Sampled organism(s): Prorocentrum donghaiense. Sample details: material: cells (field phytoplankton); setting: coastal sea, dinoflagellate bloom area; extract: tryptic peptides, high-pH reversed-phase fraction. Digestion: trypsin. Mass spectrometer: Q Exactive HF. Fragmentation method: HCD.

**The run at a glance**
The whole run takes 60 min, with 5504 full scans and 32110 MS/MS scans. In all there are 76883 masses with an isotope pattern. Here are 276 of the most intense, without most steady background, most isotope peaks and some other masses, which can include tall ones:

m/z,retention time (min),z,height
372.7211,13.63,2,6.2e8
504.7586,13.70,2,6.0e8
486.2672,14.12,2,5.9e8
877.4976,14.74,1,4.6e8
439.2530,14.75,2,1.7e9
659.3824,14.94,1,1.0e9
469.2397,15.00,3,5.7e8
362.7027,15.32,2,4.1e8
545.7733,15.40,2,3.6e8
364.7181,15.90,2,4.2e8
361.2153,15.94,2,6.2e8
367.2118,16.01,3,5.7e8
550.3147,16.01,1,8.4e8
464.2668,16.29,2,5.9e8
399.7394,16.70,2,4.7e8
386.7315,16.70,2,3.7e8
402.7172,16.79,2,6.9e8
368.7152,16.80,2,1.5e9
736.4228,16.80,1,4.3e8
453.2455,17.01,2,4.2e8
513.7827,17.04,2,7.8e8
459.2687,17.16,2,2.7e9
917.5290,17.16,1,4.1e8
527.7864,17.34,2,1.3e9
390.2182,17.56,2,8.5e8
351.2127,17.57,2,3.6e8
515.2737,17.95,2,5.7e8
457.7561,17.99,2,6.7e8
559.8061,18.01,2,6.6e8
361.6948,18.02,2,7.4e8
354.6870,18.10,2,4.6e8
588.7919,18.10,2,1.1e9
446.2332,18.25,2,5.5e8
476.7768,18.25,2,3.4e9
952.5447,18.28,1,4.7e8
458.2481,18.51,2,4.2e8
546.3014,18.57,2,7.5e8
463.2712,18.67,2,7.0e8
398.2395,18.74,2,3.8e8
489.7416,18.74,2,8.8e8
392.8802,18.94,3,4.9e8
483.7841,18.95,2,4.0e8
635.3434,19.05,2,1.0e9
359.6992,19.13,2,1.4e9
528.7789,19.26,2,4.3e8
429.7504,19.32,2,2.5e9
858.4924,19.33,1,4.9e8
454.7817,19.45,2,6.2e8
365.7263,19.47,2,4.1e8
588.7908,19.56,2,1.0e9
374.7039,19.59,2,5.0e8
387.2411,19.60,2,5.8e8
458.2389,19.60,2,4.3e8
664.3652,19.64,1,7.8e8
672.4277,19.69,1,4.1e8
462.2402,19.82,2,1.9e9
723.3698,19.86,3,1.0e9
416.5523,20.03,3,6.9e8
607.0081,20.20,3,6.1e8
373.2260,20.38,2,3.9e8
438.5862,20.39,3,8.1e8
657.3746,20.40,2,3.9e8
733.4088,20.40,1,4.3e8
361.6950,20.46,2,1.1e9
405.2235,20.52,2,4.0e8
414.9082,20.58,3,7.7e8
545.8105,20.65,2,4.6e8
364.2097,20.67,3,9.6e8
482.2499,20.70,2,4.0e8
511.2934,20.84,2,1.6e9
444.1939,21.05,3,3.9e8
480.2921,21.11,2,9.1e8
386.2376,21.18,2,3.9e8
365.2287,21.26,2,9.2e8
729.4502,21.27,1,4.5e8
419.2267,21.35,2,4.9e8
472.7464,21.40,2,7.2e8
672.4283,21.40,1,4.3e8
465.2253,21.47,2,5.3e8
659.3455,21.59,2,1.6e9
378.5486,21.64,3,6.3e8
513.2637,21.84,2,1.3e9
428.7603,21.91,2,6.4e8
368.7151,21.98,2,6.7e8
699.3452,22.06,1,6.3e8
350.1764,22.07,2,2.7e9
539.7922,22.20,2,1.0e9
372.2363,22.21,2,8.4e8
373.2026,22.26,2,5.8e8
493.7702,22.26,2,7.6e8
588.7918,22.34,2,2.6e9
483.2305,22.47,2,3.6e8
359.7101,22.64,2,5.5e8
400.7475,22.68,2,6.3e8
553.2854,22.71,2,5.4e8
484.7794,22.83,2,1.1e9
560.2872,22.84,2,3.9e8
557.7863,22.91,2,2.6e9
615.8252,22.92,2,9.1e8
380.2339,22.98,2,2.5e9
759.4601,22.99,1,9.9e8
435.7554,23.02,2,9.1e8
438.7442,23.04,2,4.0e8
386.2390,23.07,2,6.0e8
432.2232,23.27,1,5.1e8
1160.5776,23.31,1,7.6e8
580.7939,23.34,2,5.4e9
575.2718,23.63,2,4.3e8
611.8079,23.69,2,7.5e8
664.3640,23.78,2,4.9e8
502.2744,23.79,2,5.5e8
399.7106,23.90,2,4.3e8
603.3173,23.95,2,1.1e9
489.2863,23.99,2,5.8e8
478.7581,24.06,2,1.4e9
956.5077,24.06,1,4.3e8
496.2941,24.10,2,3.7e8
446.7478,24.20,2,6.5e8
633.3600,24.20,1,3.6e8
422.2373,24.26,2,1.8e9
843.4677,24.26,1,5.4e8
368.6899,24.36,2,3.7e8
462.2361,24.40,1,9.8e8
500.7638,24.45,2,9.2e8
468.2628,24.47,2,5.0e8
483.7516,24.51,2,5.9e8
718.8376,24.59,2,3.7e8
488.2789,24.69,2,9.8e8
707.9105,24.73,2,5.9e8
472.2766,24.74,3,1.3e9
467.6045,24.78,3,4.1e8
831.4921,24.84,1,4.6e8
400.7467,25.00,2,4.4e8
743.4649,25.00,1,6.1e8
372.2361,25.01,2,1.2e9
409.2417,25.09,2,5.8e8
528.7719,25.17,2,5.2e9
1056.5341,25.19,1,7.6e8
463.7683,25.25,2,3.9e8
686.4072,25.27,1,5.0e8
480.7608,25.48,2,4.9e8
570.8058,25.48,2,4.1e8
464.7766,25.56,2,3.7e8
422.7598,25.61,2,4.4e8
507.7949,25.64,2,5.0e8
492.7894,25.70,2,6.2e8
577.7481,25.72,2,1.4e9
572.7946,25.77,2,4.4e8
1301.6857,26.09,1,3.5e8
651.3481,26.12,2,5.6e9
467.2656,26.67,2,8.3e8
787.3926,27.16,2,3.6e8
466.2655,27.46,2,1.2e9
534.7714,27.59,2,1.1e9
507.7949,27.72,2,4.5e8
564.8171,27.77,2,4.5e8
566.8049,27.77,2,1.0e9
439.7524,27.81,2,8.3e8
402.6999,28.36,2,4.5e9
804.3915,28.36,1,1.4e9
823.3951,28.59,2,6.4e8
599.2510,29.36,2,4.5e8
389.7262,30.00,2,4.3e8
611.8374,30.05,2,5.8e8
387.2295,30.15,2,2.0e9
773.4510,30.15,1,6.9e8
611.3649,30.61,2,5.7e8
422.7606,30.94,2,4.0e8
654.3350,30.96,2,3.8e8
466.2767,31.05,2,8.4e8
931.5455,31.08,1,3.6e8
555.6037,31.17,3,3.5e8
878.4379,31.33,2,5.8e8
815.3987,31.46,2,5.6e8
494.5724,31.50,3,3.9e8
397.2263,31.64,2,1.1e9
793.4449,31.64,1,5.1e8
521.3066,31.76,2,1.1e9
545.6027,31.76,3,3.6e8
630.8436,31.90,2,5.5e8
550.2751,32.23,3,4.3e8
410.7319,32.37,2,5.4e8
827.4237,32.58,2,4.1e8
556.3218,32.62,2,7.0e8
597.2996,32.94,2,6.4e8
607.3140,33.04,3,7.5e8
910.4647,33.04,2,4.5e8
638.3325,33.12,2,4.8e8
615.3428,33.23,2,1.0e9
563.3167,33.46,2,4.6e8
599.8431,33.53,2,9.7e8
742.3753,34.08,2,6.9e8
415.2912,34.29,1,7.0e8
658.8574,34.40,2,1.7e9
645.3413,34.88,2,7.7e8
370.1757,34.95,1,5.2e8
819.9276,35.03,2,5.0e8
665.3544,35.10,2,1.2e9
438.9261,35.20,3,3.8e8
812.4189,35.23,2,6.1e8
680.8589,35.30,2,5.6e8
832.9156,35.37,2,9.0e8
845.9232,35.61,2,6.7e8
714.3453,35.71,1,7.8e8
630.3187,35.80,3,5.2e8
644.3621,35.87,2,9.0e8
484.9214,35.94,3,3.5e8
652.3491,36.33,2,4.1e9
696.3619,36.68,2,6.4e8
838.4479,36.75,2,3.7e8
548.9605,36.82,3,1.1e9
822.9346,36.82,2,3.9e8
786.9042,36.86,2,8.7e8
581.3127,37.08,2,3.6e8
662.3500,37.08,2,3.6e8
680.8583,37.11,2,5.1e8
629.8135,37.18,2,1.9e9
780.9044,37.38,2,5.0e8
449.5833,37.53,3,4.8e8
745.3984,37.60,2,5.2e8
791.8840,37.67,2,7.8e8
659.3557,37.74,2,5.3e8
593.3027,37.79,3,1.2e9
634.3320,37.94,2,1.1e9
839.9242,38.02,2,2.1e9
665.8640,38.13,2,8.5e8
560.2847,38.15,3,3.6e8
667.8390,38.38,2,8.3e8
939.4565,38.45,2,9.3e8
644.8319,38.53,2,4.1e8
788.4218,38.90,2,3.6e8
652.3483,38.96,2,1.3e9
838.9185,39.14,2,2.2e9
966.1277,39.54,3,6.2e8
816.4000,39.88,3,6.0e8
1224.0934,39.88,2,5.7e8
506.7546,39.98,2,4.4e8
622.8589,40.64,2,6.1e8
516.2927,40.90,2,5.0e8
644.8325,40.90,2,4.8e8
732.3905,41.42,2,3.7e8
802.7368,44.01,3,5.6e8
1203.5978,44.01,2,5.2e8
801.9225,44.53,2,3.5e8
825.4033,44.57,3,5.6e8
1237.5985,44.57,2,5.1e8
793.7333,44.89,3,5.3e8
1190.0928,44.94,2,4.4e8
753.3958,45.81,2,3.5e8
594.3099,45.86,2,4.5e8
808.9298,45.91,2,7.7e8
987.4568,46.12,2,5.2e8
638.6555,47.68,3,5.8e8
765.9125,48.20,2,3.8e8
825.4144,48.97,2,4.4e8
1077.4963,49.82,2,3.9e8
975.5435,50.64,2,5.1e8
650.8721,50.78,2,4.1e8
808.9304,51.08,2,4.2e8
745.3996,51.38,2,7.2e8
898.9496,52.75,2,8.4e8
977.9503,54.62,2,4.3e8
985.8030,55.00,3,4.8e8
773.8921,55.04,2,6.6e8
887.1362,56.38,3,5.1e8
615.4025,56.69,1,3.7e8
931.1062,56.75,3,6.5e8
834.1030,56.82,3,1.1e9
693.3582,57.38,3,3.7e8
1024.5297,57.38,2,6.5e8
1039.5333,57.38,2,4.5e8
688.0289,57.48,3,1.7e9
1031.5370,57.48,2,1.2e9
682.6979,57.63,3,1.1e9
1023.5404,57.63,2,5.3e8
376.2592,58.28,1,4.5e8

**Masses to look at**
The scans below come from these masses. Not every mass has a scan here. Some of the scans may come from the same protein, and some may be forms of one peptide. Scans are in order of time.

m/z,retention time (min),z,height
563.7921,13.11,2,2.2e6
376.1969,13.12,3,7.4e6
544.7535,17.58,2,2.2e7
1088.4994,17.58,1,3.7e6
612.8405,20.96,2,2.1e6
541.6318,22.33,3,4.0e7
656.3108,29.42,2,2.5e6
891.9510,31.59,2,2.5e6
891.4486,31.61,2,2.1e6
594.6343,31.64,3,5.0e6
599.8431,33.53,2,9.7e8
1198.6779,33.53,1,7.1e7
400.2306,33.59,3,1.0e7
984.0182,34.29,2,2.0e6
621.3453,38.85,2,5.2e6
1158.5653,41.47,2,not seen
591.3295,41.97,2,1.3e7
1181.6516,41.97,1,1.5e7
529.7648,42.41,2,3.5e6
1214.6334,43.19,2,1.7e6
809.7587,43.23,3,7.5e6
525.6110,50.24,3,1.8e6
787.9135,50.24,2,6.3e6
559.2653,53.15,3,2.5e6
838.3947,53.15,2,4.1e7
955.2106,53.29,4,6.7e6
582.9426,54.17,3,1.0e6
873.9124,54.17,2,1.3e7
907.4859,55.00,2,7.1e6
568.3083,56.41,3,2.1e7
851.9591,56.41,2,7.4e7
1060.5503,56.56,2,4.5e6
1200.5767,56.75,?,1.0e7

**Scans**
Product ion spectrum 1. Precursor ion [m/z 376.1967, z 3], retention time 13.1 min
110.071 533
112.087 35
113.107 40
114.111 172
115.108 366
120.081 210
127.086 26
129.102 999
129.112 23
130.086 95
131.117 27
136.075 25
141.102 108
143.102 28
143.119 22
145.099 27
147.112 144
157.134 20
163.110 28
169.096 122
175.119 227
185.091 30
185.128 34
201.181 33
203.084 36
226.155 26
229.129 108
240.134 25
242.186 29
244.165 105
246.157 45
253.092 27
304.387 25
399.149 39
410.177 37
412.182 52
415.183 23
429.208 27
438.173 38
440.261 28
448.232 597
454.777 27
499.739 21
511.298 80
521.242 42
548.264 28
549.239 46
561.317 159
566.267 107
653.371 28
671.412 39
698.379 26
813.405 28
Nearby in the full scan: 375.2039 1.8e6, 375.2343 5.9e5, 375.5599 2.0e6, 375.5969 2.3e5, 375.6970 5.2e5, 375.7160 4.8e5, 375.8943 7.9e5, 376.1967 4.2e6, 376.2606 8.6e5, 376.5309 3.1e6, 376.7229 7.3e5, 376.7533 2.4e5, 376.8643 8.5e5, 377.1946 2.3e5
Proposed sequence: KANDHLAMAR
Match confidence: 99%
Fragment matches: 448.23 = y_4; 110.07 = immonium H; 175.12 = y_1; 561.32 = y_5; 229.13 = y_2-NH3; 566.27 = b_5; 412.18 = b_4-NH3; 549.24 = b_5-NH3; 246.16 = y_2; 438.17 = internal ANDH; 112.09 = immonium R-NH3; 813.41 = y_7; 429.21 = b_4; 698.38 = y_6; 129.11 = immonium R; 499.74 = y_9^2

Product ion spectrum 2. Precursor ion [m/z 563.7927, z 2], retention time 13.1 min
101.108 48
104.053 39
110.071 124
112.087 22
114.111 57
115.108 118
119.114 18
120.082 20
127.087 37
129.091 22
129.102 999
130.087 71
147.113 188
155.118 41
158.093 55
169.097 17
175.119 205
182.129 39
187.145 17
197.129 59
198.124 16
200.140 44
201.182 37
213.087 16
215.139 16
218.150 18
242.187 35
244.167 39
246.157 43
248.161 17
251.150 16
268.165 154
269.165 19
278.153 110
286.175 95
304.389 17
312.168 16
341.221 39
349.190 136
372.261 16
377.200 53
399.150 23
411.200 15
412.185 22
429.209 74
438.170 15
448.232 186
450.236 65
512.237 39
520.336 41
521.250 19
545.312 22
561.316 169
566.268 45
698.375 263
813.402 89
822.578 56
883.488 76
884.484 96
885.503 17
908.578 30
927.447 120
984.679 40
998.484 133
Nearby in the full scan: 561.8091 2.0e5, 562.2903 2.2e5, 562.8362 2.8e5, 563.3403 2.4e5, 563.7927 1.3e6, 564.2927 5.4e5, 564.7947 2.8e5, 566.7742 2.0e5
The same neutral mass as scan 1, in a different charge state and at about the same time. Shared peaks include that scan's b_4, b_5, y_1, y_2, y_4, y_5, y_6 and y_7.
Proposed sequence: KANDHLAMAR
Match confidence: 99%
Fragment matches: 698.38 = y_6; 175.12 = y_1; 448.23 = y_4; 561.32 = y_5; 998.48 = y_9; 110.07 = immonium H; 927.45 = y_8; 813.40 = y_7; 429.21 = b_4; 158.09 = y_1-NH3; 377.20 = y_3; 101.11 = a_1; 566.27 = b_5; 200.14 = b_2; 246.16 = y_2; 104.05 = immonium M; 182.13 = b_2-H2O; 412.19 = b_4-NH3; 112.09 = immonium R-NH3; 411.20 = b_4-H2O; 438.17 = internal ANDH

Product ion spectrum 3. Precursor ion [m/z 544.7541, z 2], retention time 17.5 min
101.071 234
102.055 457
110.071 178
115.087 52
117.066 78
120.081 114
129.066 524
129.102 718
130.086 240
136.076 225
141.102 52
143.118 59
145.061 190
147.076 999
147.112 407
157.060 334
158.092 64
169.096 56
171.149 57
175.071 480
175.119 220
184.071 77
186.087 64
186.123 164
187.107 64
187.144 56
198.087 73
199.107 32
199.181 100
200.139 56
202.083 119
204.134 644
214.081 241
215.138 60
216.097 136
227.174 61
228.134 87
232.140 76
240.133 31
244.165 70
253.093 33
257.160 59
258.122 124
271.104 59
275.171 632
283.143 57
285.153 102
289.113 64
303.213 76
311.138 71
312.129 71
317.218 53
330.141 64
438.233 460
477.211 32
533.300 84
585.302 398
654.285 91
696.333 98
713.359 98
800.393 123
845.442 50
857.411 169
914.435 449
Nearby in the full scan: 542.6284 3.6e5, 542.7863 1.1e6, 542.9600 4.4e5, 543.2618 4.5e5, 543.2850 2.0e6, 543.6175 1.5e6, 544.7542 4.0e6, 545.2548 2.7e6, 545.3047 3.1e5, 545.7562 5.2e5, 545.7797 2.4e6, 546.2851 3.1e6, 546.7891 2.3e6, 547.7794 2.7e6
Proposed sequence: SSGGSQFYAGK
Match confidence: 99%
Fragment matches: 147.08 = a_2; 129.10 = y_1-H2O; 204.13 = y_2; 275.17 = y_3; 129.07 = internal AG; 175.07 = b_2; 438.23 = y_4; 914.44 = y_9; 147.11 = y_1; 585.30 = y_5; 157.06 = b_2-H2O; 214.08 = b_3-H2O; 130.09 = y_1-NH3; 101.07 = immonium Q; 136.08 = immonium Y; 145.06 = internal SG; 857.41 = y_8; 186.12 = y_2-H2O; 216.10 = internal SQ; 800.39 = y_7; 202.08 = internal SGG; 120.08 = immonium F; 713.36 = y_6; 696.33 = y_6-NH3; 117.07 = internal SG-CO; 184.07 = internal SGG-H2O; 198.09 = internal SQ-H2O; 311.14 = internal FY; 330.14 = internal GGSQ; 187.11 = y_2-NH3; 289.11 = b_4; 271.10 = b_4-H2O; 257.16 = y_3-H2O; 283.14 = internal FY-CO

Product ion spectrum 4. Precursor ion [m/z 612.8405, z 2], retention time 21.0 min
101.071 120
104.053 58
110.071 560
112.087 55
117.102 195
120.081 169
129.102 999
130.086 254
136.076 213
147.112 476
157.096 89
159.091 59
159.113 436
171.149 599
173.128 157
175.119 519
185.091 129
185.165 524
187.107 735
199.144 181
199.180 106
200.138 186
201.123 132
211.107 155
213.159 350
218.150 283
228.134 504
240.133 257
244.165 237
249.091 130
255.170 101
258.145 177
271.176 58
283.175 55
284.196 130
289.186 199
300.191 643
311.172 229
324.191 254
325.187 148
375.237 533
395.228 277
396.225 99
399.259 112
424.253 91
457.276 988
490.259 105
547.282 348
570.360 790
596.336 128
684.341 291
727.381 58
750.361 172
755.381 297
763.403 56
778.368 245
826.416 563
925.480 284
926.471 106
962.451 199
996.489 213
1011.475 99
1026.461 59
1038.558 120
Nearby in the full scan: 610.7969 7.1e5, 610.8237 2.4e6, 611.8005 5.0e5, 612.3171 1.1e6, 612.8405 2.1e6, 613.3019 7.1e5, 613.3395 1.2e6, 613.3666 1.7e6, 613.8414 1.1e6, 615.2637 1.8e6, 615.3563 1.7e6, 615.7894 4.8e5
Proposed sequence: SVLVAAHGN(+0.98)SLR
Match confidence: 98%
Fragment matches: 187.11 = b_2; 300.19 = b_3; 826.42 = y_8; 110.07 = immonium H; 375.24 = y_3; 175.12 = y_1; 159.11 = a_2; 547.28 = y_5; 755.38 = y_7; 684.34 = y_6; 925.48 = y_9; 284.20 = internal LVA; 1038.56 = y_10; 399.26 = b_4; 490.26 = y_4; 271.18 = y_2-NH3; 112.09 = immonium R-NH3

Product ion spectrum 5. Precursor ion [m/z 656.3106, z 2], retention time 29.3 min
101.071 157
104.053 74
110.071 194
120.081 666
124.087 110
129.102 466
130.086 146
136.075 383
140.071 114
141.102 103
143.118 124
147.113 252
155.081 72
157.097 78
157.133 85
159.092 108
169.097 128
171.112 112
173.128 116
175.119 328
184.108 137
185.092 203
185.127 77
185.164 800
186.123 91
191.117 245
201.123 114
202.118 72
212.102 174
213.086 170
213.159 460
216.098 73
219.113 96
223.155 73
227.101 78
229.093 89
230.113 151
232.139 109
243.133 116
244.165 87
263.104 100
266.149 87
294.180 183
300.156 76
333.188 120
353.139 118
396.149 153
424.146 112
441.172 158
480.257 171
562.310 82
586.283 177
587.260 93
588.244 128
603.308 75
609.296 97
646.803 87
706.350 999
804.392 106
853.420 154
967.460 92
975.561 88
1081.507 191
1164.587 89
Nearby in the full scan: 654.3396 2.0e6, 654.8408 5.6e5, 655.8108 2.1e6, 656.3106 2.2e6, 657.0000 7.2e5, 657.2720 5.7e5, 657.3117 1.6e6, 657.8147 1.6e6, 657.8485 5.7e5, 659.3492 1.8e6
Proposed sequence: QTNNFPEFTGR isolated at M+1
Match confidence: 99%
Fragment matches: 706.35 = y_6; 120.08 = immonium F; 175.12 = y_1; 1081.51 = y_9; 212.10 = b_2-H2O; 480.26 = y_4; 213.09 = b_2-NH3; 441.17 = b_4-NH3; 101.07 = a_1; 853.42 = y_7; 230.11 = b_2; 588.24 = b_5-NH3; 333.19 = y_3; 232.14 = y_2; 609.30 = y_5; 587.26 = b_5-H2O; 967.46 = y_8; 646.80 = precursor-H2O^2; 202.12 = a_2

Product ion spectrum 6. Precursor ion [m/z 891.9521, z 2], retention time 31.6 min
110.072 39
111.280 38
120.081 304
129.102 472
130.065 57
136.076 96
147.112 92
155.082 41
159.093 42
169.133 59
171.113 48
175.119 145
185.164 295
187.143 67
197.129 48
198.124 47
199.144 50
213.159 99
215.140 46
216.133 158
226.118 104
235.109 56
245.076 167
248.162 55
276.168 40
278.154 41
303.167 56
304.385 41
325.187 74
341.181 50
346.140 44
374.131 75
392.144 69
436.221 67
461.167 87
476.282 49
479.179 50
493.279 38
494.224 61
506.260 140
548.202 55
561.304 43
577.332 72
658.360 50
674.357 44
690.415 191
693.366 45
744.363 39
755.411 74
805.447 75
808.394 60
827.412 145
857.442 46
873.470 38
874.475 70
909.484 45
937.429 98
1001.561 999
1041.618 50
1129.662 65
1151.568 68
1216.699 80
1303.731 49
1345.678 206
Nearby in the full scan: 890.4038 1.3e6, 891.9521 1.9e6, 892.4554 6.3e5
Proposed sequence: EDFSSSKPVDITSITR isolated at M+1
Match confidence: 99%
Fragment matches: 1001.56 = y_9; 120.08 = immonium F; 690.42 = y_6; 245.08 = b_2; 216.13 = internal SK; 175.12 = y_1; 461.17 = b_4-H2O; 1216.70 = y_11; 374.13 = b_3-H2O; 805.45 = y_7; 577.33 = y_5; 392.14 = b_3; 187.14 = internal IT-CO; 1129.66 = y_10; 169.13 = internal PV-CO; 235.11 = internal FS; 303.17 = internal SSK; 548.20 = b_5-H2O; 479.18 = b_4; 1303.73 = y_12; 476.28 = y_4; 197.13 = internal PV; 198.12 = internal SK-H2O; 215.14 = internal IT; 276.17 = y_2

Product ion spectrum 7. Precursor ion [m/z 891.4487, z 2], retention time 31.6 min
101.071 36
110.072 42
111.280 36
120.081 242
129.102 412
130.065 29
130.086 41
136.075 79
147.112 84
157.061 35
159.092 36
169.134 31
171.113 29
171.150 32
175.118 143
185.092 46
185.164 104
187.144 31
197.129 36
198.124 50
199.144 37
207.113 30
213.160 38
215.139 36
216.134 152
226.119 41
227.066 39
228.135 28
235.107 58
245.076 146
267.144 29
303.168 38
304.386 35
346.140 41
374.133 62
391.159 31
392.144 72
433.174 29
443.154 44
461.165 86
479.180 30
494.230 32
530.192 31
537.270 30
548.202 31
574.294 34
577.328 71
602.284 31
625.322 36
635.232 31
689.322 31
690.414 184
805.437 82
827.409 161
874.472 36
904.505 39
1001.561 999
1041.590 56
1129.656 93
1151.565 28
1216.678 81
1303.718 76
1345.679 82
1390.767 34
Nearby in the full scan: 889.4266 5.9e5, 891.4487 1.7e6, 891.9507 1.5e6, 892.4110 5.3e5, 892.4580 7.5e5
Proposed sequence: EDFSSSKPVDITSITR
Match confidence: 99%
Fragment matches: 1001.56 = y_9; 120.08 = immonium F; 690.41 = y_6; 216.13 = internal SK; 245.08 = b_2; 175.12 = y_1; 1129.66 = y_10; 461.17 = b_4-H2O; 805.44 = y_7; 1216.68 = y_11; 1303.72 = y_12; 392.14 = b_3; 577.33 = y_5; 374.13 = b_3-H2O; 235.11 = internal FS; 198.12 = internal SK-H2O; 227.07 = b_2-H2O; 904.51 = y_8; 303.17 = internal SSK; 197.13 = internal PV; 215.14 = internal IT; 635.23 = b_6-H2O; 169.13 = internal PV-CO; 187.14 = internal IT-CO; 548.20 = b_5-H2O; 479.18 = b_4; 207.11 = internal FS-CO

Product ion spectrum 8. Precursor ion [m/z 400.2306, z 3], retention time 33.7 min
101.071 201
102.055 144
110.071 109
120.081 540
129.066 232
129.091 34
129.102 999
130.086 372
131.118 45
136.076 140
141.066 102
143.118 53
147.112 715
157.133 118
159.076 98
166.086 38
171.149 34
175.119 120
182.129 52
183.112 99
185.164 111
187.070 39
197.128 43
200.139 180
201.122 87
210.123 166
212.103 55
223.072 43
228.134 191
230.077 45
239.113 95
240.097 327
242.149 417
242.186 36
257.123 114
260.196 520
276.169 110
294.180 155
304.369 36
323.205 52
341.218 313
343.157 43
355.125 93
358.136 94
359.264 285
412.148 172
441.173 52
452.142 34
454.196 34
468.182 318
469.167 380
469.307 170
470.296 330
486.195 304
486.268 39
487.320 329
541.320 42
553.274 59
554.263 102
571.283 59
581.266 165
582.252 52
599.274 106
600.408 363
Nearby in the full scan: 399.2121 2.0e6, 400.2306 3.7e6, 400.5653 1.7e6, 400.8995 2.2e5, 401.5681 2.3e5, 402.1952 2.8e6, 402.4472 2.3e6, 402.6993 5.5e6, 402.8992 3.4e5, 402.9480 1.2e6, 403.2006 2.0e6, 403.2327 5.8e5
Proposed sequence: QQDGGIIQVLK
Match confidence: 99%
Fragment matches: 129.10 = y_1-H2O; 147.11 = y_1; 260.20 = y_2; 242.15 = internal IQ; 469.17 = b_5-NH3; 130.09 = y_1-NH3; 600.41 = y_5; 470.30 = y_4-NH3; 487.32 = y_4; 240.10 = b_2-NH3; 468.18 = b_5-H2O; 341.22 = internal IQV; 486.20 = b_5; 359.26 = y_3; 101.07 = a_1; 228.13 = internal QV; 200.14 = internal QV-CO; 412.15 = b_4-NH3; 581.27 = b_6-H2O; 257.12 = b_2; 599.27 = b_6; 239.11 = b_2-H2O; 358.14 = internal QDGG; 355.13 = b_3-NH3; 571.28 = a_6; 582.25 = b_6-NH3; 230.08 = internal DGG; 343.16 = internal DGGI; 242.19 = y_2-H2O

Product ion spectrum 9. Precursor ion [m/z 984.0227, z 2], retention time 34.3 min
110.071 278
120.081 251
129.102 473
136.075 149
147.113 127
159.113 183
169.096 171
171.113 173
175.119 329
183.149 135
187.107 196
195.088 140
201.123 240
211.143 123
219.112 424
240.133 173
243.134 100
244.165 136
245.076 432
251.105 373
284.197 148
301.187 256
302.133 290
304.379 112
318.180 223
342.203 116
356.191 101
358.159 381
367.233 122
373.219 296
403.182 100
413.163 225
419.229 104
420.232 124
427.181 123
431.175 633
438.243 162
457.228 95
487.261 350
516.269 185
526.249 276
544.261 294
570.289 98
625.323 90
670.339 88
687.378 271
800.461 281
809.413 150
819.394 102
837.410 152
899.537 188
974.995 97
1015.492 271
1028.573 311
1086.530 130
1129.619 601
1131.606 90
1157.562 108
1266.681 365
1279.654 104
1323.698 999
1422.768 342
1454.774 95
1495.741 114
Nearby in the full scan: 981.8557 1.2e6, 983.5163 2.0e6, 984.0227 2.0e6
Proposed sequence: SVDELVGHTEVLTVNPTR isolated at M+1
Match confidence: 99%
Fragment matches: 1323.70 = y_12; 431.18 = b_4; 1129.62 = y_10; 245.08 = internal DE; 358.16 = internal DEL; 1266.68 = y_11; 487.26 = y_4; 1422.77 = y_13; 175.12 = y_1; 1028.57 = y_9; 373.22 = y_3; 544.26 = b_5; 302.13 = b_3; 800.46 = y_7; 110.07 = immonium H; 526.25 = b_5-H2O; 687.38 = y_6; 201.12 = internal TV; 413.16 = b_4-H2O; 187.11 = b_2; 899.54 = y_8; 516.27 = a_5; 159.11 = a_2; 169.10 = b_2-H2O; 837.41 = b_8; 809.41 = a_8; 195.09 = internal GH; 342.20 = internal ELV; 1279.65 = b_12; 819.39 = b_8-H2O; 356.19 = y_3-NH3; 403.18 = a_4; 243.13 = internal EL; 975.00 = precursor-NH3^2; 457.23 = internal VDEL; 625.32 = b_6-H2O

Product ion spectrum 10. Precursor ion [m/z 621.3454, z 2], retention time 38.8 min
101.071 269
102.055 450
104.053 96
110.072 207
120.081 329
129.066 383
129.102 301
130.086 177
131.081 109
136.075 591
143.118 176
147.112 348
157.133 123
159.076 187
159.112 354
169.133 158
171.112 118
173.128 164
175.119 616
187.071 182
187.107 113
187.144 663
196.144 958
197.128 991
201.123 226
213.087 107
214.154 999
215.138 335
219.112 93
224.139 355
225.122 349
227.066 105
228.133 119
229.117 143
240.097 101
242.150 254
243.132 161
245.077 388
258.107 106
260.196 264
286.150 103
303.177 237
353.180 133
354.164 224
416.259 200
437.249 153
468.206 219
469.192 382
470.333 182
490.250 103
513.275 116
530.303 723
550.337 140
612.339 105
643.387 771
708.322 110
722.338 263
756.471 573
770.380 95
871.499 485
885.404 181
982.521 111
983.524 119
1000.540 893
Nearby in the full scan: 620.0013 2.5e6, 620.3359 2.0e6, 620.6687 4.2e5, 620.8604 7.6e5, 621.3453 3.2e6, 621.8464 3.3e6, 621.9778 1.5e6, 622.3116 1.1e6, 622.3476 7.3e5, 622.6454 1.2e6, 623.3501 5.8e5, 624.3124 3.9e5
Proposed sequence: QIEDLLNLQR
Match confidence: 99%
Fragment matches: 214.15 = a_2; 1000.54 = y_8; 643.39 = y_5; 530.30 = y_4; 175.12 = y_1; 756.47 = y_6; 871.50 = y_7; 102.06 = immonium E; 245.08 = internal ED; 469.19 = b_4-NH3; 224.14 = b_2-H2O; 225.12 = b_2-NH3; 215.14 = internal IE-CO; 101.07 = a_1; 242.15 = b_2; 303.18 = y_2; 201.12 = internal DL-CO; 354.16 = b_3-NH3; 468.21 = b_4-H2O; 416.26 = y_3; 243.13 = internal IE; 229.12 = internal DL; 353.18 = b_3-H2O; 983.52 = y_8-H2O+i; 228.13 = internal LN; 513.28 = y_4-NH3; 982.52 = y_8-H2O; 612.34 = precursor-H2O^2; 227.07 = internal ED-H2O; 286.15 = y_2-NH3

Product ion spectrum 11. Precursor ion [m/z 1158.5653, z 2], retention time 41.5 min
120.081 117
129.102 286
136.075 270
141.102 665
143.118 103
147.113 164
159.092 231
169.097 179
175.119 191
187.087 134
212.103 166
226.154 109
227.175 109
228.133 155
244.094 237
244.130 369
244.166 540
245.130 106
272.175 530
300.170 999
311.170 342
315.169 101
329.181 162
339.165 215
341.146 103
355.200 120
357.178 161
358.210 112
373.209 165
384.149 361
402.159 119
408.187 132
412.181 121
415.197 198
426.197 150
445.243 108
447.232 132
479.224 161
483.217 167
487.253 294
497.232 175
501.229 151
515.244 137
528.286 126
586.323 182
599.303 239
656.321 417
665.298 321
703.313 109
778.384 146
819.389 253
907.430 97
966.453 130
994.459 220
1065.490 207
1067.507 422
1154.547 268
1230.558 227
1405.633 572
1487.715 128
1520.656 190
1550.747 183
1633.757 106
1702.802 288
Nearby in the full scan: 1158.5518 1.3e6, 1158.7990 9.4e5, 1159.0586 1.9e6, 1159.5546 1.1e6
Proposed sequence: EGGISAVGGTGSIYTFYGPEEPK
Match confidence: 90%
Fragment matches: 244.17 = y_2; 1067.51 = y_9; 656.32 = y_6; 487.25 = a_6; 1702.80 = y_16; 129.10 = y_1-H2O; 136.08 = immonium Y; 819.39 = y_7; 599.30 = y_5; 244.09 = b_3; 1230.56 = y_10; 339.17 = b_4-H2O; 497.23 = b_6-H2O; 373.21 = y_3; 147.11 = y_1; 329.18 = a_4; 357.18 = b_4; 228.13 = internal GGI; 426.20 = b_5-H2O; 515.24 = b_6; 966.45 = y_8; 1487.72 = y_13; 355.20 = y_3-H2O; 120.08 = immonium F; 226.15 = y_2-H2O; 315.17 = internal GGIS

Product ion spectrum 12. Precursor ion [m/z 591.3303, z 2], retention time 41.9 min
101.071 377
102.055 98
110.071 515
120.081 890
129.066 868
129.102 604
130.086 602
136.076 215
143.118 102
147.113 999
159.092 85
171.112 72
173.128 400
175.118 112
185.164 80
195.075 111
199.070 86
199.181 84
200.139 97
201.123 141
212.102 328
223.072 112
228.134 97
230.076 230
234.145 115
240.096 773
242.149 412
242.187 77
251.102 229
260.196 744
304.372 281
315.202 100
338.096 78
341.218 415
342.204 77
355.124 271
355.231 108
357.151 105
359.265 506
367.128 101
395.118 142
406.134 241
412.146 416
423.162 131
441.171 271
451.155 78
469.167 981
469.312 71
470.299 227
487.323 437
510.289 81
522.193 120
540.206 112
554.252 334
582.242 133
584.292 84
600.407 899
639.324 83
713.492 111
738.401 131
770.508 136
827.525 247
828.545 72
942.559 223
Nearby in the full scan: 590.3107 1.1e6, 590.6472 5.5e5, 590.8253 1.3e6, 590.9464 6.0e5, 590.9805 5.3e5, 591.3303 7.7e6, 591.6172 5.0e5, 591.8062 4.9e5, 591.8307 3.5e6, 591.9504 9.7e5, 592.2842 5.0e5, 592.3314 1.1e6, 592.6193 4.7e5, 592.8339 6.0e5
Relative to scan 8, this peptide measures about 17.02 Da lighter. Recurring here: scan 8's y_1, y_2, y_3, y_4 and y_5. Moved by the same mass: scan 8's b_2 to 240.10, b_5 to 469.17.
Proposed sequence: (-17.03)-QQDGGIIQVLK
Match confidence: 99%
Fragment matches: 147.11 = y_1; 469.17 = b_5; 600.41 = y_5; 240.10 = b_2; 260.20 = y_2; 129.10 = y_1-H2O; 130.09 = y_1-NH3; 359.27 = y_3; 487.32 = y_4; 412.15 = b_4; 341.22 = internal IQV; 242.15 = internal IQ; 101.07 = immonium Q; 212.10 = a_2; 441.17 = a_5; 355.12 = b_3; 230.08 = internal DGG; 470.30 = y_4-NH3; 942.56 = y_9; 395.12 = b_4-NH3; 770.51 = y_7; 223.07 = b_2-NH3; 713.49 = y_6; 355.23 = internal IIQ; 143.12 = internal GI-CO; 200.14 = internal QV-CO; 228.13 = internal QV; 338.10 = b_3-NH3; 451.16 = b_5-H2O; 242.19 = y_2-H2O; 171.11 = internal GI; 469.31 = y_4-H2O

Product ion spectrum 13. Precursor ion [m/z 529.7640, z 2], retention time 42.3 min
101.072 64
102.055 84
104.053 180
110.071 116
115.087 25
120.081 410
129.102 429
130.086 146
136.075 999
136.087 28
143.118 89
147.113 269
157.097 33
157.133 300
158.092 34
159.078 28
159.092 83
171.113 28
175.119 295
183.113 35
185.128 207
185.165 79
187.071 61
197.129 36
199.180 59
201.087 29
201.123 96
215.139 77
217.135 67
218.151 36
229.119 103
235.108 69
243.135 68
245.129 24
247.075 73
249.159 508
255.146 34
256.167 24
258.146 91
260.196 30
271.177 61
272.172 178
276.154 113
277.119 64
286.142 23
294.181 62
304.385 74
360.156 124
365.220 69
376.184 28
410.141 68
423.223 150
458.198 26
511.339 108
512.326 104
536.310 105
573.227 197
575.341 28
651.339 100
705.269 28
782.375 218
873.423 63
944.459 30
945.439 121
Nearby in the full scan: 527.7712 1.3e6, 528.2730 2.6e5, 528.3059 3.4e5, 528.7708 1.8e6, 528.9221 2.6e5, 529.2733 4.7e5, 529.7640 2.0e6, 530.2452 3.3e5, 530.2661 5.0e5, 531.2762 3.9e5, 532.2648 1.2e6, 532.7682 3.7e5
Proposed sequence: LYMDIFEK
Match confidence: 99%
Fragment matches: 136.08 = immonium Y; 249.16 = a_2; 129.10 = y_1-H2O; 120.08 = immonium F; 147.11 = y_1; 782.38 = y_6; 104.05 = immonium M; 423.22 = y_3; 130.09 = y_1-NH3; 360.16 = internal MDI; 945.44 = y_7; 276.15 = y_2; 536.31 = y_4; 229.12 = internal DI; 651.34 = y_5; 201.12 = internal DI-CO; 258.15 = y_2-H2O; 102.06 = immonium E; 247.08 = internal MD; 410.14 = internal YMD; 277.12 = internal FE; 376.18 = internal DIF

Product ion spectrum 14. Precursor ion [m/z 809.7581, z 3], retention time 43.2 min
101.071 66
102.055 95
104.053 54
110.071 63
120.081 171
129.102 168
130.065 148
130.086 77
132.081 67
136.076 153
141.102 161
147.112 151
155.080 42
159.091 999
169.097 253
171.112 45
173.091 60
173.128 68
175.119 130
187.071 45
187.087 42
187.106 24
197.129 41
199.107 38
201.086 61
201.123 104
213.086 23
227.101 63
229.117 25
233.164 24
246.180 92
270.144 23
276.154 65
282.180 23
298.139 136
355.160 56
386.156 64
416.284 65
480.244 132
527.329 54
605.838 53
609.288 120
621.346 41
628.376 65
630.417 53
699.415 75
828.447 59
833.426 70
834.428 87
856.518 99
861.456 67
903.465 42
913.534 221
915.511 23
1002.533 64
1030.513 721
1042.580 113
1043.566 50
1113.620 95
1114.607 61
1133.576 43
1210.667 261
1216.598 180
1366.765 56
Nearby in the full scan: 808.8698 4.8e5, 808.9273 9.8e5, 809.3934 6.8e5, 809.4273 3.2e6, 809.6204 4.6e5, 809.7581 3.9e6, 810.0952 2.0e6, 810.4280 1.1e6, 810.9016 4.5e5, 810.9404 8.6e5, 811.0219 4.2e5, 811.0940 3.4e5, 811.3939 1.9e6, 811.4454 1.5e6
Proposed sequence: RVSLATAESDWPAEGPETLGLVK isolated at M+1
Match confidence: 99%
Fragment matches: 159.09 = immonium W; 1030.51 = b_10; 1210.67 = y_12; 169.10 = internal PA; 913.53 = y_9; 1216.60 = b_11; 120.08 = b_2-NH3^2; 129.10 = y_1-H2O; 141.10 = internal PA-CO; 147.11 = y_1; 298.14 = internal PAE; 1042.58 = y_10; 201.12 = internal SL; 856.52 = y_8; 102.06 = immonium E; 1113.62 = y_11; 246.18 = y_2; 130.09 = y_1-NH3; 699.42 = b_7; 173.13 = internal SL-CO; 416.28 = y_4; 628.38 = b_6; 227.10 = internal PE; 201.09 = internal AE; 173.09 = internal AT; 828.45 = b_8; 355.16 = internal PAEG; 527.33 = b_5; 605.84 = y_12^2; 630.42 = y_6; 171.11 = internal LG; 187.07 = internal EG; 155.08 = internal GP; 199.11 = internal PE-CO; 187.11 = internal VS

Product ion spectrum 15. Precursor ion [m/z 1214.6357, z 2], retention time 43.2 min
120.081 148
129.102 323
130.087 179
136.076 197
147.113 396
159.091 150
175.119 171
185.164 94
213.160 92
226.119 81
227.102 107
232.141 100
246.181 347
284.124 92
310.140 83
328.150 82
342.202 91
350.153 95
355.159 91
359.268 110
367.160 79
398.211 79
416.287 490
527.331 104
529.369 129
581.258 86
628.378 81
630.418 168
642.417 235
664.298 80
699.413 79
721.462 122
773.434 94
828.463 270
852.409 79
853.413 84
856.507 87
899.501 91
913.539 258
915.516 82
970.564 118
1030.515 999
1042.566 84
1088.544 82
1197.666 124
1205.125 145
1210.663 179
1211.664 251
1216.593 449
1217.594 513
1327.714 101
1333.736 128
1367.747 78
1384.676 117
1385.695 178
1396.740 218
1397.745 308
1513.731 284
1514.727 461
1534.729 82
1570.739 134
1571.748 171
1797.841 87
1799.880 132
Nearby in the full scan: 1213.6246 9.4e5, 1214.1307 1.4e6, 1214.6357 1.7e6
Proposed sequence: RVSLATAESDWPAEGPETLGLVK isolated at M+2
Match confidence: 99%
Fragment matches: 1030.52 = b_10; 1217.59 = b_11+i; 416.29 = y_4; 1514.73 = b_14+i; 1216.59 = b_11; 147.11 = y_1; 246.18 = y_2; 129.10 = y_1-H2O; 1397.75 = y_13+i; 1513.73 = b_14; 828.46 = b_8; 913.54 = y_9; 1211.66 = y_12+i; 1396.74 = y_13; 130.09 = y_1-NH3; 1210.66 = y_12; 1571.75 = b_15+i; 630.42 = y_6; 159.09 = immonium W; 1205.13 = precursor-NH3^2; 1570.74 = b_15; 529.37 = y_5; 1384.68 = b_13; 359.27 = y_3; 227.10 = internal PE; 527.33 = b_5; 185.16 = internal LV-CO; 284.12 = internal EGP; 213.16 = internal LV; 355.16 = internal PAEG; 856.51 = y_8; 581.26 = internal PAEGPE; 1042.57 = y_10; 310.14 = internal PET-H2O; 328.15 = internal PET; 628.38 = b_6; 699.41 = b_7

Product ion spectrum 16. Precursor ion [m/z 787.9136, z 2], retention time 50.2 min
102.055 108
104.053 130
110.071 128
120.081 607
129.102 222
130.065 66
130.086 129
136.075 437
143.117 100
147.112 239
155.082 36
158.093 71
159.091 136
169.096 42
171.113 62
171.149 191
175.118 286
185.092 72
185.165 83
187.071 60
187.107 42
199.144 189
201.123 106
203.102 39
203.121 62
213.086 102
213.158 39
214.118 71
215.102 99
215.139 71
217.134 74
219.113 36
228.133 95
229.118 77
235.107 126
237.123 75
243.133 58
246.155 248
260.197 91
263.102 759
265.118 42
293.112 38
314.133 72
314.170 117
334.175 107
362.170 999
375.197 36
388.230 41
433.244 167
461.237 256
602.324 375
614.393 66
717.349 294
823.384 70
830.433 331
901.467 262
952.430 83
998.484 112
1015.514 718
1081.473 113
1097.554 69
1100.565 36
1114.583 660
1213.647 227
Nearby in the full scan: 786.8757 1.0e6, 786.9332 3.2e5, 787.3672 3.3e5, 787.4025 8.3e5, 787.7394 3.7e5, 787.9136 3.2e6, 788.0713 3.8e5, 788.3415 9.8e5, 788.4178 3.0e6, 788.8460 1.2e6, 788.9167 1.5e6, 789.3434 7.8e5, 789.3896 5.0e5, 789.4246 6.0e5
Proposed sequence: unidentified

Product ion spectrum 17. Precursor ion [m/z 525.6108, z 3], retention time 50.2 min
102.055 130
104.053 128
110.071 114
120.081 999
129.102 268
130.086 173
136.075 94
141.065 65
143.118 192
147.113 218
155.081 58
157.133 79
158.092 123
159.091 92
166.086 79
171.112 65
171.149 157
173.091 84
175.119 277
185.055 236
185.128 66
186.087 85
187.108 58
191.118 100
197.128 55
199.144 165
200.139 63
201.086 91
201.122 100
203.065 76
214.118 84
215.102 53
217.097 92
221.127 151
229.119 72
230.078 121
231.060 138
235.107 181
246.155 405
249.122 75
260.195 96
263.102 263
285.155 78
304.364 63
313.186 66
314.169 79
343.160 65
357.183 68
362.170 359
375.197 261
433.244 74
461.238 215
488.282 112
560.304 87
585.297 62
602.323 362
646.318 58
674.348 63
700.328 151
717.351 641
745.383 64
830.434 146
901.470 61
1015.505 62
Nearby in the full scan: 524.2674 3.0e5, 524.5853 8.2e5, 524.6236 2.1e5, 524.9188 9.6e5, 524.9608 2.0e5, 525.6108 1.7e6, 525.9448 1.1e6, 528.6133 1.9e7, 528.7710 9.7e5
Proposed sequence: unknown

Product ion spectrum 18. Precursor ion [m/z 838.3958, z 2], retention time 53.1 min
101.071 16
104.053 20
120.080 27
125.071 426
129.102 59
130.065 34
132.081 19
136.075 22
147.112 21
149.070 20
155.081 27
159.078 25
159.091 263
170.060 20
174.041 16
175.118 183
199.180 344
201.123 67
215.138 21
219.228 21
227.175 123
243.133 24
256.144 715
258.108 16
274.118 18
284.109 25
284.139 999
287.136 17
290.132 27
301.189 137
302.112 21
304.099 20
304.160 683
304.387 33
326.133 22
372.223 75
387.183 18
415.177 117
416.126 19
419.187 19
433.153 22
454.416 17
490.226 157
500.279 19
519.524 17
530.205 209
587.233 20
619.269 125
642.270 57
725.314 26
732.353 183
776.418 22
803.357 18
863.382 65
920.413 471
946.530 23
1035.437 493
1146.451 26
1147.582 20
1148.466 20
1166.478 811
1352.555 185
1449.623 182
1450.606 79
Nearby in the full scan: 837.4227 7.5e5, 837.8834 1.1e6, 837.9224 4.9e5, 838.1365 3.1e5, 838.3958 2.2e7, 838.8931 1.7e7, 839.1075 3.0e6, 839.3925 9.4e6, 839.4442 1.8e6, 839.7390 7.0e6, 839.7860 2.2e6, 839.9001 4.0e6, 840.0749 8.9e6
Proposed sequence: LLPWMDGMLEADER
Match confidence: 99%
Fragment matches: 284.14 = internal PW; 1166.48 = y_10; 256.14 = internal PW-CO; 304.16 = y_2; 1035.44 = y_9; 920.41 = y_8; 199.18 = a_2; 159.09 = immonium W; 530.21 = internal PWMD; 1352.56 = y_11; 732.35 = y_6; 175.12 = y_1; 1449.62 = y_12; 490.23 = y_4; 619.27 = y_5; 227.18 = b_2; 415.18 = internal PWM; 863.38 = y_7; 725.31 = y_12^2; 243.13 = internal LE; 433.15 = internal WMD; 215.14 = internal LE-CO; 1148.47 = y_10-H2O; 104.05 = immonium M; 419.19 = y_3; 287.14 = y_2-NH3

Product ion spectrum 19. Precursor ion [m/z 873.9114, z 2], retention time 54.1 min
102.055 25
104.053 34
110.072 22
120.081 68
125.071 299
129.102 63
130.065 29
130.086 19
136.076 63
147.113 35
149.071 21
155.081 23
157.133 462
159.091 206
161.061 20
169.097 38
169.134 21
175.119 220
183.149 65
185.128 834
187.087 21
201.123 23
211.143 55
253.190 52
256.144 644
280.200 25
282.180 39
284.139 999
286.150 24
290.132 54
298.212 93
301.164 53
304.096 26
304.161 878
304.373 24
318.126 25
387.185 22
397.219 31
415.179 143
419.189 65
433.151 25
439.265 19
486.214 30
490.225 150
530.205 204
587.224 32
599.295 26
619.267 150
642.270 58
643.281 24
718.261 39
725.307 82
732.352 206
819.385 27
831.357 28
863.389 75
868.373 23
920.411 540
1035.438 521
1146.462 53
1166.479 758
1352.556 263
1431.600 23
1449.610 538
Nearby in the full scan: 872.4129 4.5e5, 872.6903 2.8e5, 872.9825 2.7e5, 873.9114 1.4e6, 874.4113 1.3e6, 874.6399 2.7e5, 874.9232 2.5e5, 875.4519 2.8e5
Relative to scan 18, the neutral mass is about 71.03 Da heavier. Recurring here: scan 18's y_6, y_7, y_8, y_9, y_10, y_11, y_12 and y_12^2. Shifted by that mass: scan 18's b_2 to 298.21 (b_3 here).
Proposed sequence: ALLPWMDGMLEADER
Match confidence: 99%
Fragment matches: 284.14 = internal PW; 304.16 = y_2; 185.13 = b_2; 1166.48 = y_10; 256.14 = internal PW-CO; 920.41 = y_8; 1449.61 = y_12; 1035.44 = y_9; 157.13 = a_2; 1352.56 = y_11; 175.12 = y_1; 159.09 = immonium W; 732.35 = y_6; 530.21 = internal PWMD; 490.23 = y_4; 619.27 = y_5; 415.18 = internal PWM; 298.21 = b_3; 725.31 = y_12^2; 863.39 = y_7; 183.15 = internal LP-CO; 419.19 = y_3; 211.14 = internal LP; 290.13 = internal WM-CO; 104.05 = immonium M; 587.22 = internal PWMDG; 304.10 = internal MDG; 102.06 = immonium E; 280.20 = b_3-H2O; 318.13 = internal WM; 433.15 = internal WMD; 286.15 = y_2-H2O; 1431.60 = y_12-H2O

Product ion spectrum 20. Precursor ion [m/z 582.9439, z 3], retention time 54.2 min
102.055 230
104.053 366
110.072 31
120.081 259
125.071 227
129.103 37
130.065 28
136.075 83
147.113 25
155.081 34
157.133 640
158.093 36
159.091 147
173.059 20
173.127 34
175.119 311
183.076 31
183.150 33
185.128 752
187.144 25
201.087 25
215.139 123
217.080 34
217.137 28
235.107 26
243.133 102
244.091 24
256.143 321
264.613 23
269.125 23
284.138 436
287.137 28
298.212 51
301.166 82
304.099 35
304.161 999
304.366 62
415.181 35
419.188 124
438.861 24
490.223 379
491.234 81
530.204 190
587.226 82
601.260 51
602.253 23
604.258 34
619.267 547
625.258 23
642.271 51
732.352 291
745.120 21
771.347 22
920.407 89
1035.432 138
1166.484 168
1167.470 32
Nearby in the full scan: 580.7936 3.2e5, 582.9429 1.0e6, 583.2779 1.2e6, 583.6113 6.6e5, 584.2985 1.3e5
The same neutral mass as scan 19, at another charge and at about the same time. Recurring here: scan 19's y_2, y_3, y_4, y_5, y_6, y_8, y_9 and y_10.
Proposed sequence: ALLPWMDGMLEADER
Match confidence: 99%
Fragment matches: 304.16 = y_2; 185.13 = b_2; 157.13 = a_2; 619.27 = y_5; 284.14 = internal PW; 490.22 = y_4; 104.05 = immonium M; 256.14 = internal PW-CO; 175.12 = y_1; 732.35 = y_6; 102.06 = immonium E; 530.20 = internal PWMD; 1166.48 = y_10; 159.09 = immonium W; 1035.43 = y_9; 419.19 = y_3; 215.14 = internal LE-CO; 243.13 = internal LE; 920.41 = y_8; 587.23 = internal PWMDG; 298.21 = b_3; 601.26 = y_5-H2O; 158.09 = y_1-NH3; 415.18 = internal PWM; 183.08 = internal EA-H2O; 287.14 = y_2-NH3; 201.09 = internal EA

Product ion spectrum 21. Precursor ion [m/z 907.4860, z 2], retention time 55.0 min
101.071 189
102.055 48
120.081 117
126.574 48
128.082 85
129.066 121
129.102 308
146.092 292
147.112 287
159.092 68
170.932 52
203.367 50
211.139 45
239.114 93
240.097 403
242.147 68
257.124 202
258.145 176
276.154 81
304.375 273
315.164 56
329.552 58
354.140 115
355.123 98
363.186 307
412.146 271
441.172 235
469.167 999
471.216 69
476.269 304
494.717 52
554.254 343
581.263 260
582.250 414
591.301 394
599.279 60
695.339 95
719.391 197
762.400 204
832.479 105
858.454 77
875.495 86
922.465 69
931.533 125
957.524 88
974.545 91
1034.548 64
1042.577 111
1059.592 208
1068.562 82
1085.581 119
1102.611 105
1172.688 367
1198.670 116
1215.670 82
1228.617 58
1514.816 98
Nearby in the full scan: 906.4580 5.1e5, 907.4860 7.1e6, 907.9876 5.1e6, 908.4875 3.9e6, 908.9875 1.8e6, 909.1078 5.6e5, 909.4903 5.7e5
Compared with scan 8, the neutral mass is about 615.29 Da heavier. The peaks in common include scan 8's b_2, b_6 and y_1. Shifted by that mass: that scan's y_2 to 875.50 (y_7 here), y_3 to 974.55 (y_8 here), y_4 to 1102.61 (y_9 here).
Proposed sequence: QQDGGIIQVLK(+43.01)DLSEK
Match confidence: 90%
Fragment matches: 469.17 = b_5-NH3; 582.25 = b_6-NH3; 240.10 = b_2-NH3; 591.30 = y_5; 129.10 = y_1-H2O; 363.19 = y_3; 476.27 = y_4; 147.11 = y_1; 412.15 = b_4-NH3; 581.26 = b_6-H2O; 762.40 = y_6; 257.12 = b_2; 101.07 = a_1; 258.15 = y_2-H2O; 1085.58 = y_9-NH3; 1198.67 = y_10-NH3; 354.14 = b_3-H2O; 1102.61 = y_9; 355.12 = b_3-NH3; 695.34 = b_7-NH3; 239.11 = b_2-H2O; 974.55 = y_8; 957.52 = y_8-NH3; 875.50 = y_7; 276.15 = y_2; 858.45 = y_7-NH3; 922.47 = b_9-NH3; 242.15 = internal IQ; 1034.55 = b_10-H2O; 599.28 = b_6; 102.06 = immonium E

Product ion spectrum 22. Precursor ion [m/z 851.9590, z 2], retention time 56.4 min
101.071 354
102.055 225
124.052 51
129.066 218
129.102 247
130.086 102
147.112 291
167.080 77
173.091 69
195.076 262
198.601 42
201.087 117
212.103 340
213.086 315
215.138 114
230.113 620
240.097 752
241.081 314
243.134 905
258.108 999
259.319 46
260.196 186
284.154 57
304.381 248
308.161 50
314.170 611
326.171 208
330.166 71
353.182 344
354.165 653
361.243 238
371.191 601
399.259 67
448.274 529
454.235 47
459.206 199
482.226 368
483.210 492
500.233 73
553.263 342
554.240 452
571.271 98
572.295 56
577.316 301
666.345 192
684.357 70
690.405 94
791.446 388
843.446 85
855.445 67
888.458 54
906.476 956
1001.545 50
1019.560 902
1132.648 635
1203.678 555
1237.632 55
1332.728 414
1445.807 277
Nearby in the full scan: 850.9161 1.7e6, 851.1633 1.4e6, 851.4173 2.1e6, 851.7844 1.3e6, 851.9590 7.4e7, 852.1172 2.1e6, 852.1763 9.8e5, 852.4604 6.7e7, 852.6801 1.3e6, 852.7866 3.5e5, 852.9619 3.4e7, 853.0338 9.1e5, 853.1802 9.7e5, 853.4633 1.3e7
Proposed sequence: AEVAEALSPQRKFEK
Match confidence: 90%
Fragment matches: 1019.56 = y_8; 1132.65 = y_9; 314.17 = internal EAL; 371.19 = b_4; 1203.68 = y_10; 1332.73 = y_11; 482.23 = b_5-H2O; 101.07 = immonium Q; 353.18 = b_4-H2O; 553.26 = b_6-H2O; 147.11 = y_1; 129.10 = y_1-H2O; 102.06 = immonium E; 666.35 = b_7-H2O; 201.09 = b_2; 130.09 = y_1-NH3; 571.27 = b_6; 843.45 = precursor-NH3^2; 500.23 = b_5; 684.36 = b_7; 173.09 = a_2; 1001.55 = y_8-H2O

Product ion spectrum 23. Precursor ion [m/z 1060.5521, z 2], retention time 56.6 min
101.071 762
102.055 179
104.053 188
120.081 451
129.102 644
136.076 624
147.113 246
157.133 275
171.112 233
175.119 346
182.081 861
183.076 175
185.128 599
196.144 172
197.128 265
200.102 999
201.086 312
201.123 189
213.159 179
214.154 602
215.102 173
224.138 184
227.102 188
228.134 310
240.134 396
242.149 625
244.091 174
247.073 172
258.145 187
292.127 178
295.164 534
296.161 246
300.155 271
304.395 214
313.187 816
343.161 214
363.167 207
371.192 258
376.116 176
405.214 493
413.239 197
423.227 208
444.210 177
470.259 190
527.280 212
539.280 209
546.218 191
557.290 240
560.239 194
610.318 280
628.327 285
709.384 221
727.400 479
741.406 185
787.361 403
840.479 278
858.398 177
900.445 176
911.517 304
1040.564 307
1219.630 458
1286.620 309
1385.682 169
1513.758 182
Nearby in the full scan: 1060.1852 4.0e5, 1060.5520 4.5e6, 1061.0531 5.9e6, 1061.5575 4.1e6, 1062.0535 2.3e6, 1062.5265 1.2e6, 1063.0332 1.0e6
Proposed sequence: EKGLEAVLAEMDVQLAQIY
Match confidence: 99%
Fragment matches: 182.08 = y_1; 313.19 = internal QLA; 101.07 = immonium Q; 136.08 = immonium Y; 295.16 = y_2; 405.21 = y_3-H2O; 727.40 = b_7; 240.13 = b_2-H2O; 1286.62 = b_12; 1040.56 = b_10; 911.52 = b_9; 628.33 = b_6; 610.32 = b_6-H2O; 840.48 = b_8; 300.16 = internal GLE; 371.19 = internal GLEA; 557.29 = b_5; 709.38 = b_7-H2O; 343.16 = internal DVQ; 539.28 = b_5-H2O; 423.23 = y_3; 413.24 = internal LEAV; 104.05 = immonium M; 258.15 = b_2; 1513.76 = b_14; 102.06 = a_1; 376.12 = internal EMD; 1385.68 = b_13

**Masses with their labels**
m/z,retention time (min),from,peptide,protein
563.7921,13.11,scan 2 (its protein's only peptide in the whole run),KANDHLAMAR,Uncharacterized protein (A0ABN9X593) (rests on one peptide)
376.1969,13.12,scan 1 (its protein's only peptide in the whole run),KANDHLAMAR,Uncharacterized protein (A0ABN9X593) (rests on one peptide)
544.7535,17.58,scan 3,SSGGSQFYAGK,fructose-bisphosphate aldolase (A0ABN9QY44)
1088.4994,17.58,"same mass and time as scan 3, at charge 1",SSGGSQFYAGK,fructose-bisphosphate aldolase (A0ABN9QY44)
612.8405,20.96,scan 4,SVLVAAHGN(+0.98)SLR,"phosphoglycerate mutase (2,3-diphosphoglycerate-dependent) (A0ABN9XF13)"
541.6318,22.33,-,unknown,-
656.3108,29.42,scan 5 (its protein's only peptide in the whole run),QTNNFPEFTGR isolated at M+1,Glutamine amidotransferase type-2 domain-containing protein (A0ABN9SHM4) (rests on one peptide)
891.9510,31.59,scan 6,EDFSSSKPVDITSITR isolated at M+1,"a variant or close relative of phosphoglycerate mutase (2,3-diphosphoglycerate-dependent) (A0ABN9XF13)"
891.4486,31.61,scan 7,EDFSSSKPVDITSITR,"a variant or close relative of phosphoglycerate mutase (2,3-diphosphoglycerate-dependent) (A0ABN9XF13)"
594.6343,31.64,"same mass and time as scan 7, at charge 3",EDFSSSKPVDITSITR,"a variant or close relative of phosphoglycerate mutase (2,3-diphosphoglycerate-dependent) (A0ABN9XF13)"
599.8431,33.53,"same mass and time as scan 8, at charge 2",QQDGGIIQVLK,Uncharacterized protein (A0ABN9TVJ8)
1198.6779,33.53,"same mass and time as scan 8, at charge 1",QQDGGIIQVLK,Uncharacterized protein (A0ABN9TVJ8)
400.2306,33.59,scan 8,QQDGGIIQVLK,Uncharacterized protein (A0ABN9TVJ8)
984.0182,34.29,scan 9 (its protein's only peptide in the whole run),SVDELVGHTEVLTVNPTR isolated at M+1,Glutamine amidotransferase type-2 domain-containing protein (A0ABN9SHM4) (rests on one peptide)
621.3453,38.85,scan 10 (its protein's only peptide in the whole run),QIEDLLNLQR,Large ribosomal subunit protein mL43 (A0ABN9WSF2) (rests on one peptide)
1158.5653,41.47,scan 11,EGGISAVGGTGSIYTFYGPEEPK,"phosphoglycerate mutase (2,3-diphosphoglycerate-dependent) (A0ABN9XF13)"
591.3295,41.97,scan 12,(-17.03)-QQDGGIIQVLK,Uncharacterized protein (A0ABN9TVJ8)
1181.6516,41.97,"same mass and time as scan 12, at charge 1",(-17.03)-QQDGGIIQVLK,Uncharacterized protein (A0ABN9TVJ8)
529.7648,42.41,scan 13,LYMDIFEK,J domain-containing protein (A0ABN9SZK4)
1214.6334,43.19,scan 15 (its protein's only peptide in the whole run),RVSLATAESDWPAEGPETLGLVK isolated at M+2,SH3 domain-containing protein (A0ABN9Y8Y5) (rests on one peptide)
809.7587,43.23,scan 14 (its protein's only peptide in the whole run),RVSLATAESDWPAEGPETLGLVK isolated at M+1,SH3 domain-containing protein (A0ABN9Y8Y5) (rests on one peptide)
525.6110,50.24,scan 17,unknown,-
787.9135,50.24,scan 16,unknown,-
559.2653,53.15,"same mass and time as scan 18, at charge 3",LLPWMDGMLEADER,fructose-bisphosphate aldolase (A0ABN9QY44)
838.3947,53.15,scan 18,LLPWMDGMLEADER,fructose-bisphosphate aldolase (A0ABN9QY44)
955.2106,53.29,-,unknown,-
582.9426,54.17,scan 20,ALLPWMDGMLEADER,fructose-bisphosphate aldolase (A0ABN9QY44)
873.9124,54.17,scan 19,ALLPWMDGMLEADER,fructose-bisphosphate aldolase (A0ABN9QY44)
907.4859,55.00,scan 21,QQDGGIIQVLK(+43.01)DLSEK,Uncharacterized protein (A0ABN9TVJ8)
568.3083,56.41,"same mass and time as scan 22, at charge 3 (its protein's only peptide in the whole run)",AEVAEALSPQRKFEK,Uncharacterized protein (A0ABN9W2B2) (rests on one peptide)
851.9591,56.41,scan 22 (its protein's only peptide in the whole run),AEVAEALSPQRKFEK,Uncharacterized protein (A0ABN9W2B2) (rests on one peptide)
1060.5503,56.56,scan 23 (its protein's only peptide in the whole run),EKGLEAVLAEMDVQLAQIY,Triosephosphate isomerase (A0ABN9XC90) (rests on one peptide)
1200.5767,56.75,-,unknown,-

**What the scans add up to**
- Scans 3, 18, 19 and 20: 3 peptides of fructose-bisphosphate aldolase (PCOR1329_LOCUS15955, A0ABN9QY44, Prorocentrum cordatum). These scans cover residues 412-422 and 464-478 of its 1535 residues.
- Scans 4, 6, 7 and 11: 3 peptides of phosphoglycerate mutase (2,3-diphosphoglycerate-dependent) (PCOR1329_LOCUS76155, A0ABN9XF13, Prorocentrum cordatum) or of its close relatives.
- Scans 5 and 9: 2 peptides of Glutamine amidotransferase type-2 domain-containing protein (PCOR1329_LOCUS29592, A0ABN9SHM4, Prorocentrum cordatum). These scans cover residues 1235-1252 and 1718-1728 of its 1898 residues.
- Scans 8, 12 and 21: 2 peptides of Uncharacterized protein (PCOR1329_LOCUS42685, A0ABN9TVJ8, Prorocentrum cordatum). These scans cover residues 91-106 of its 287 residues.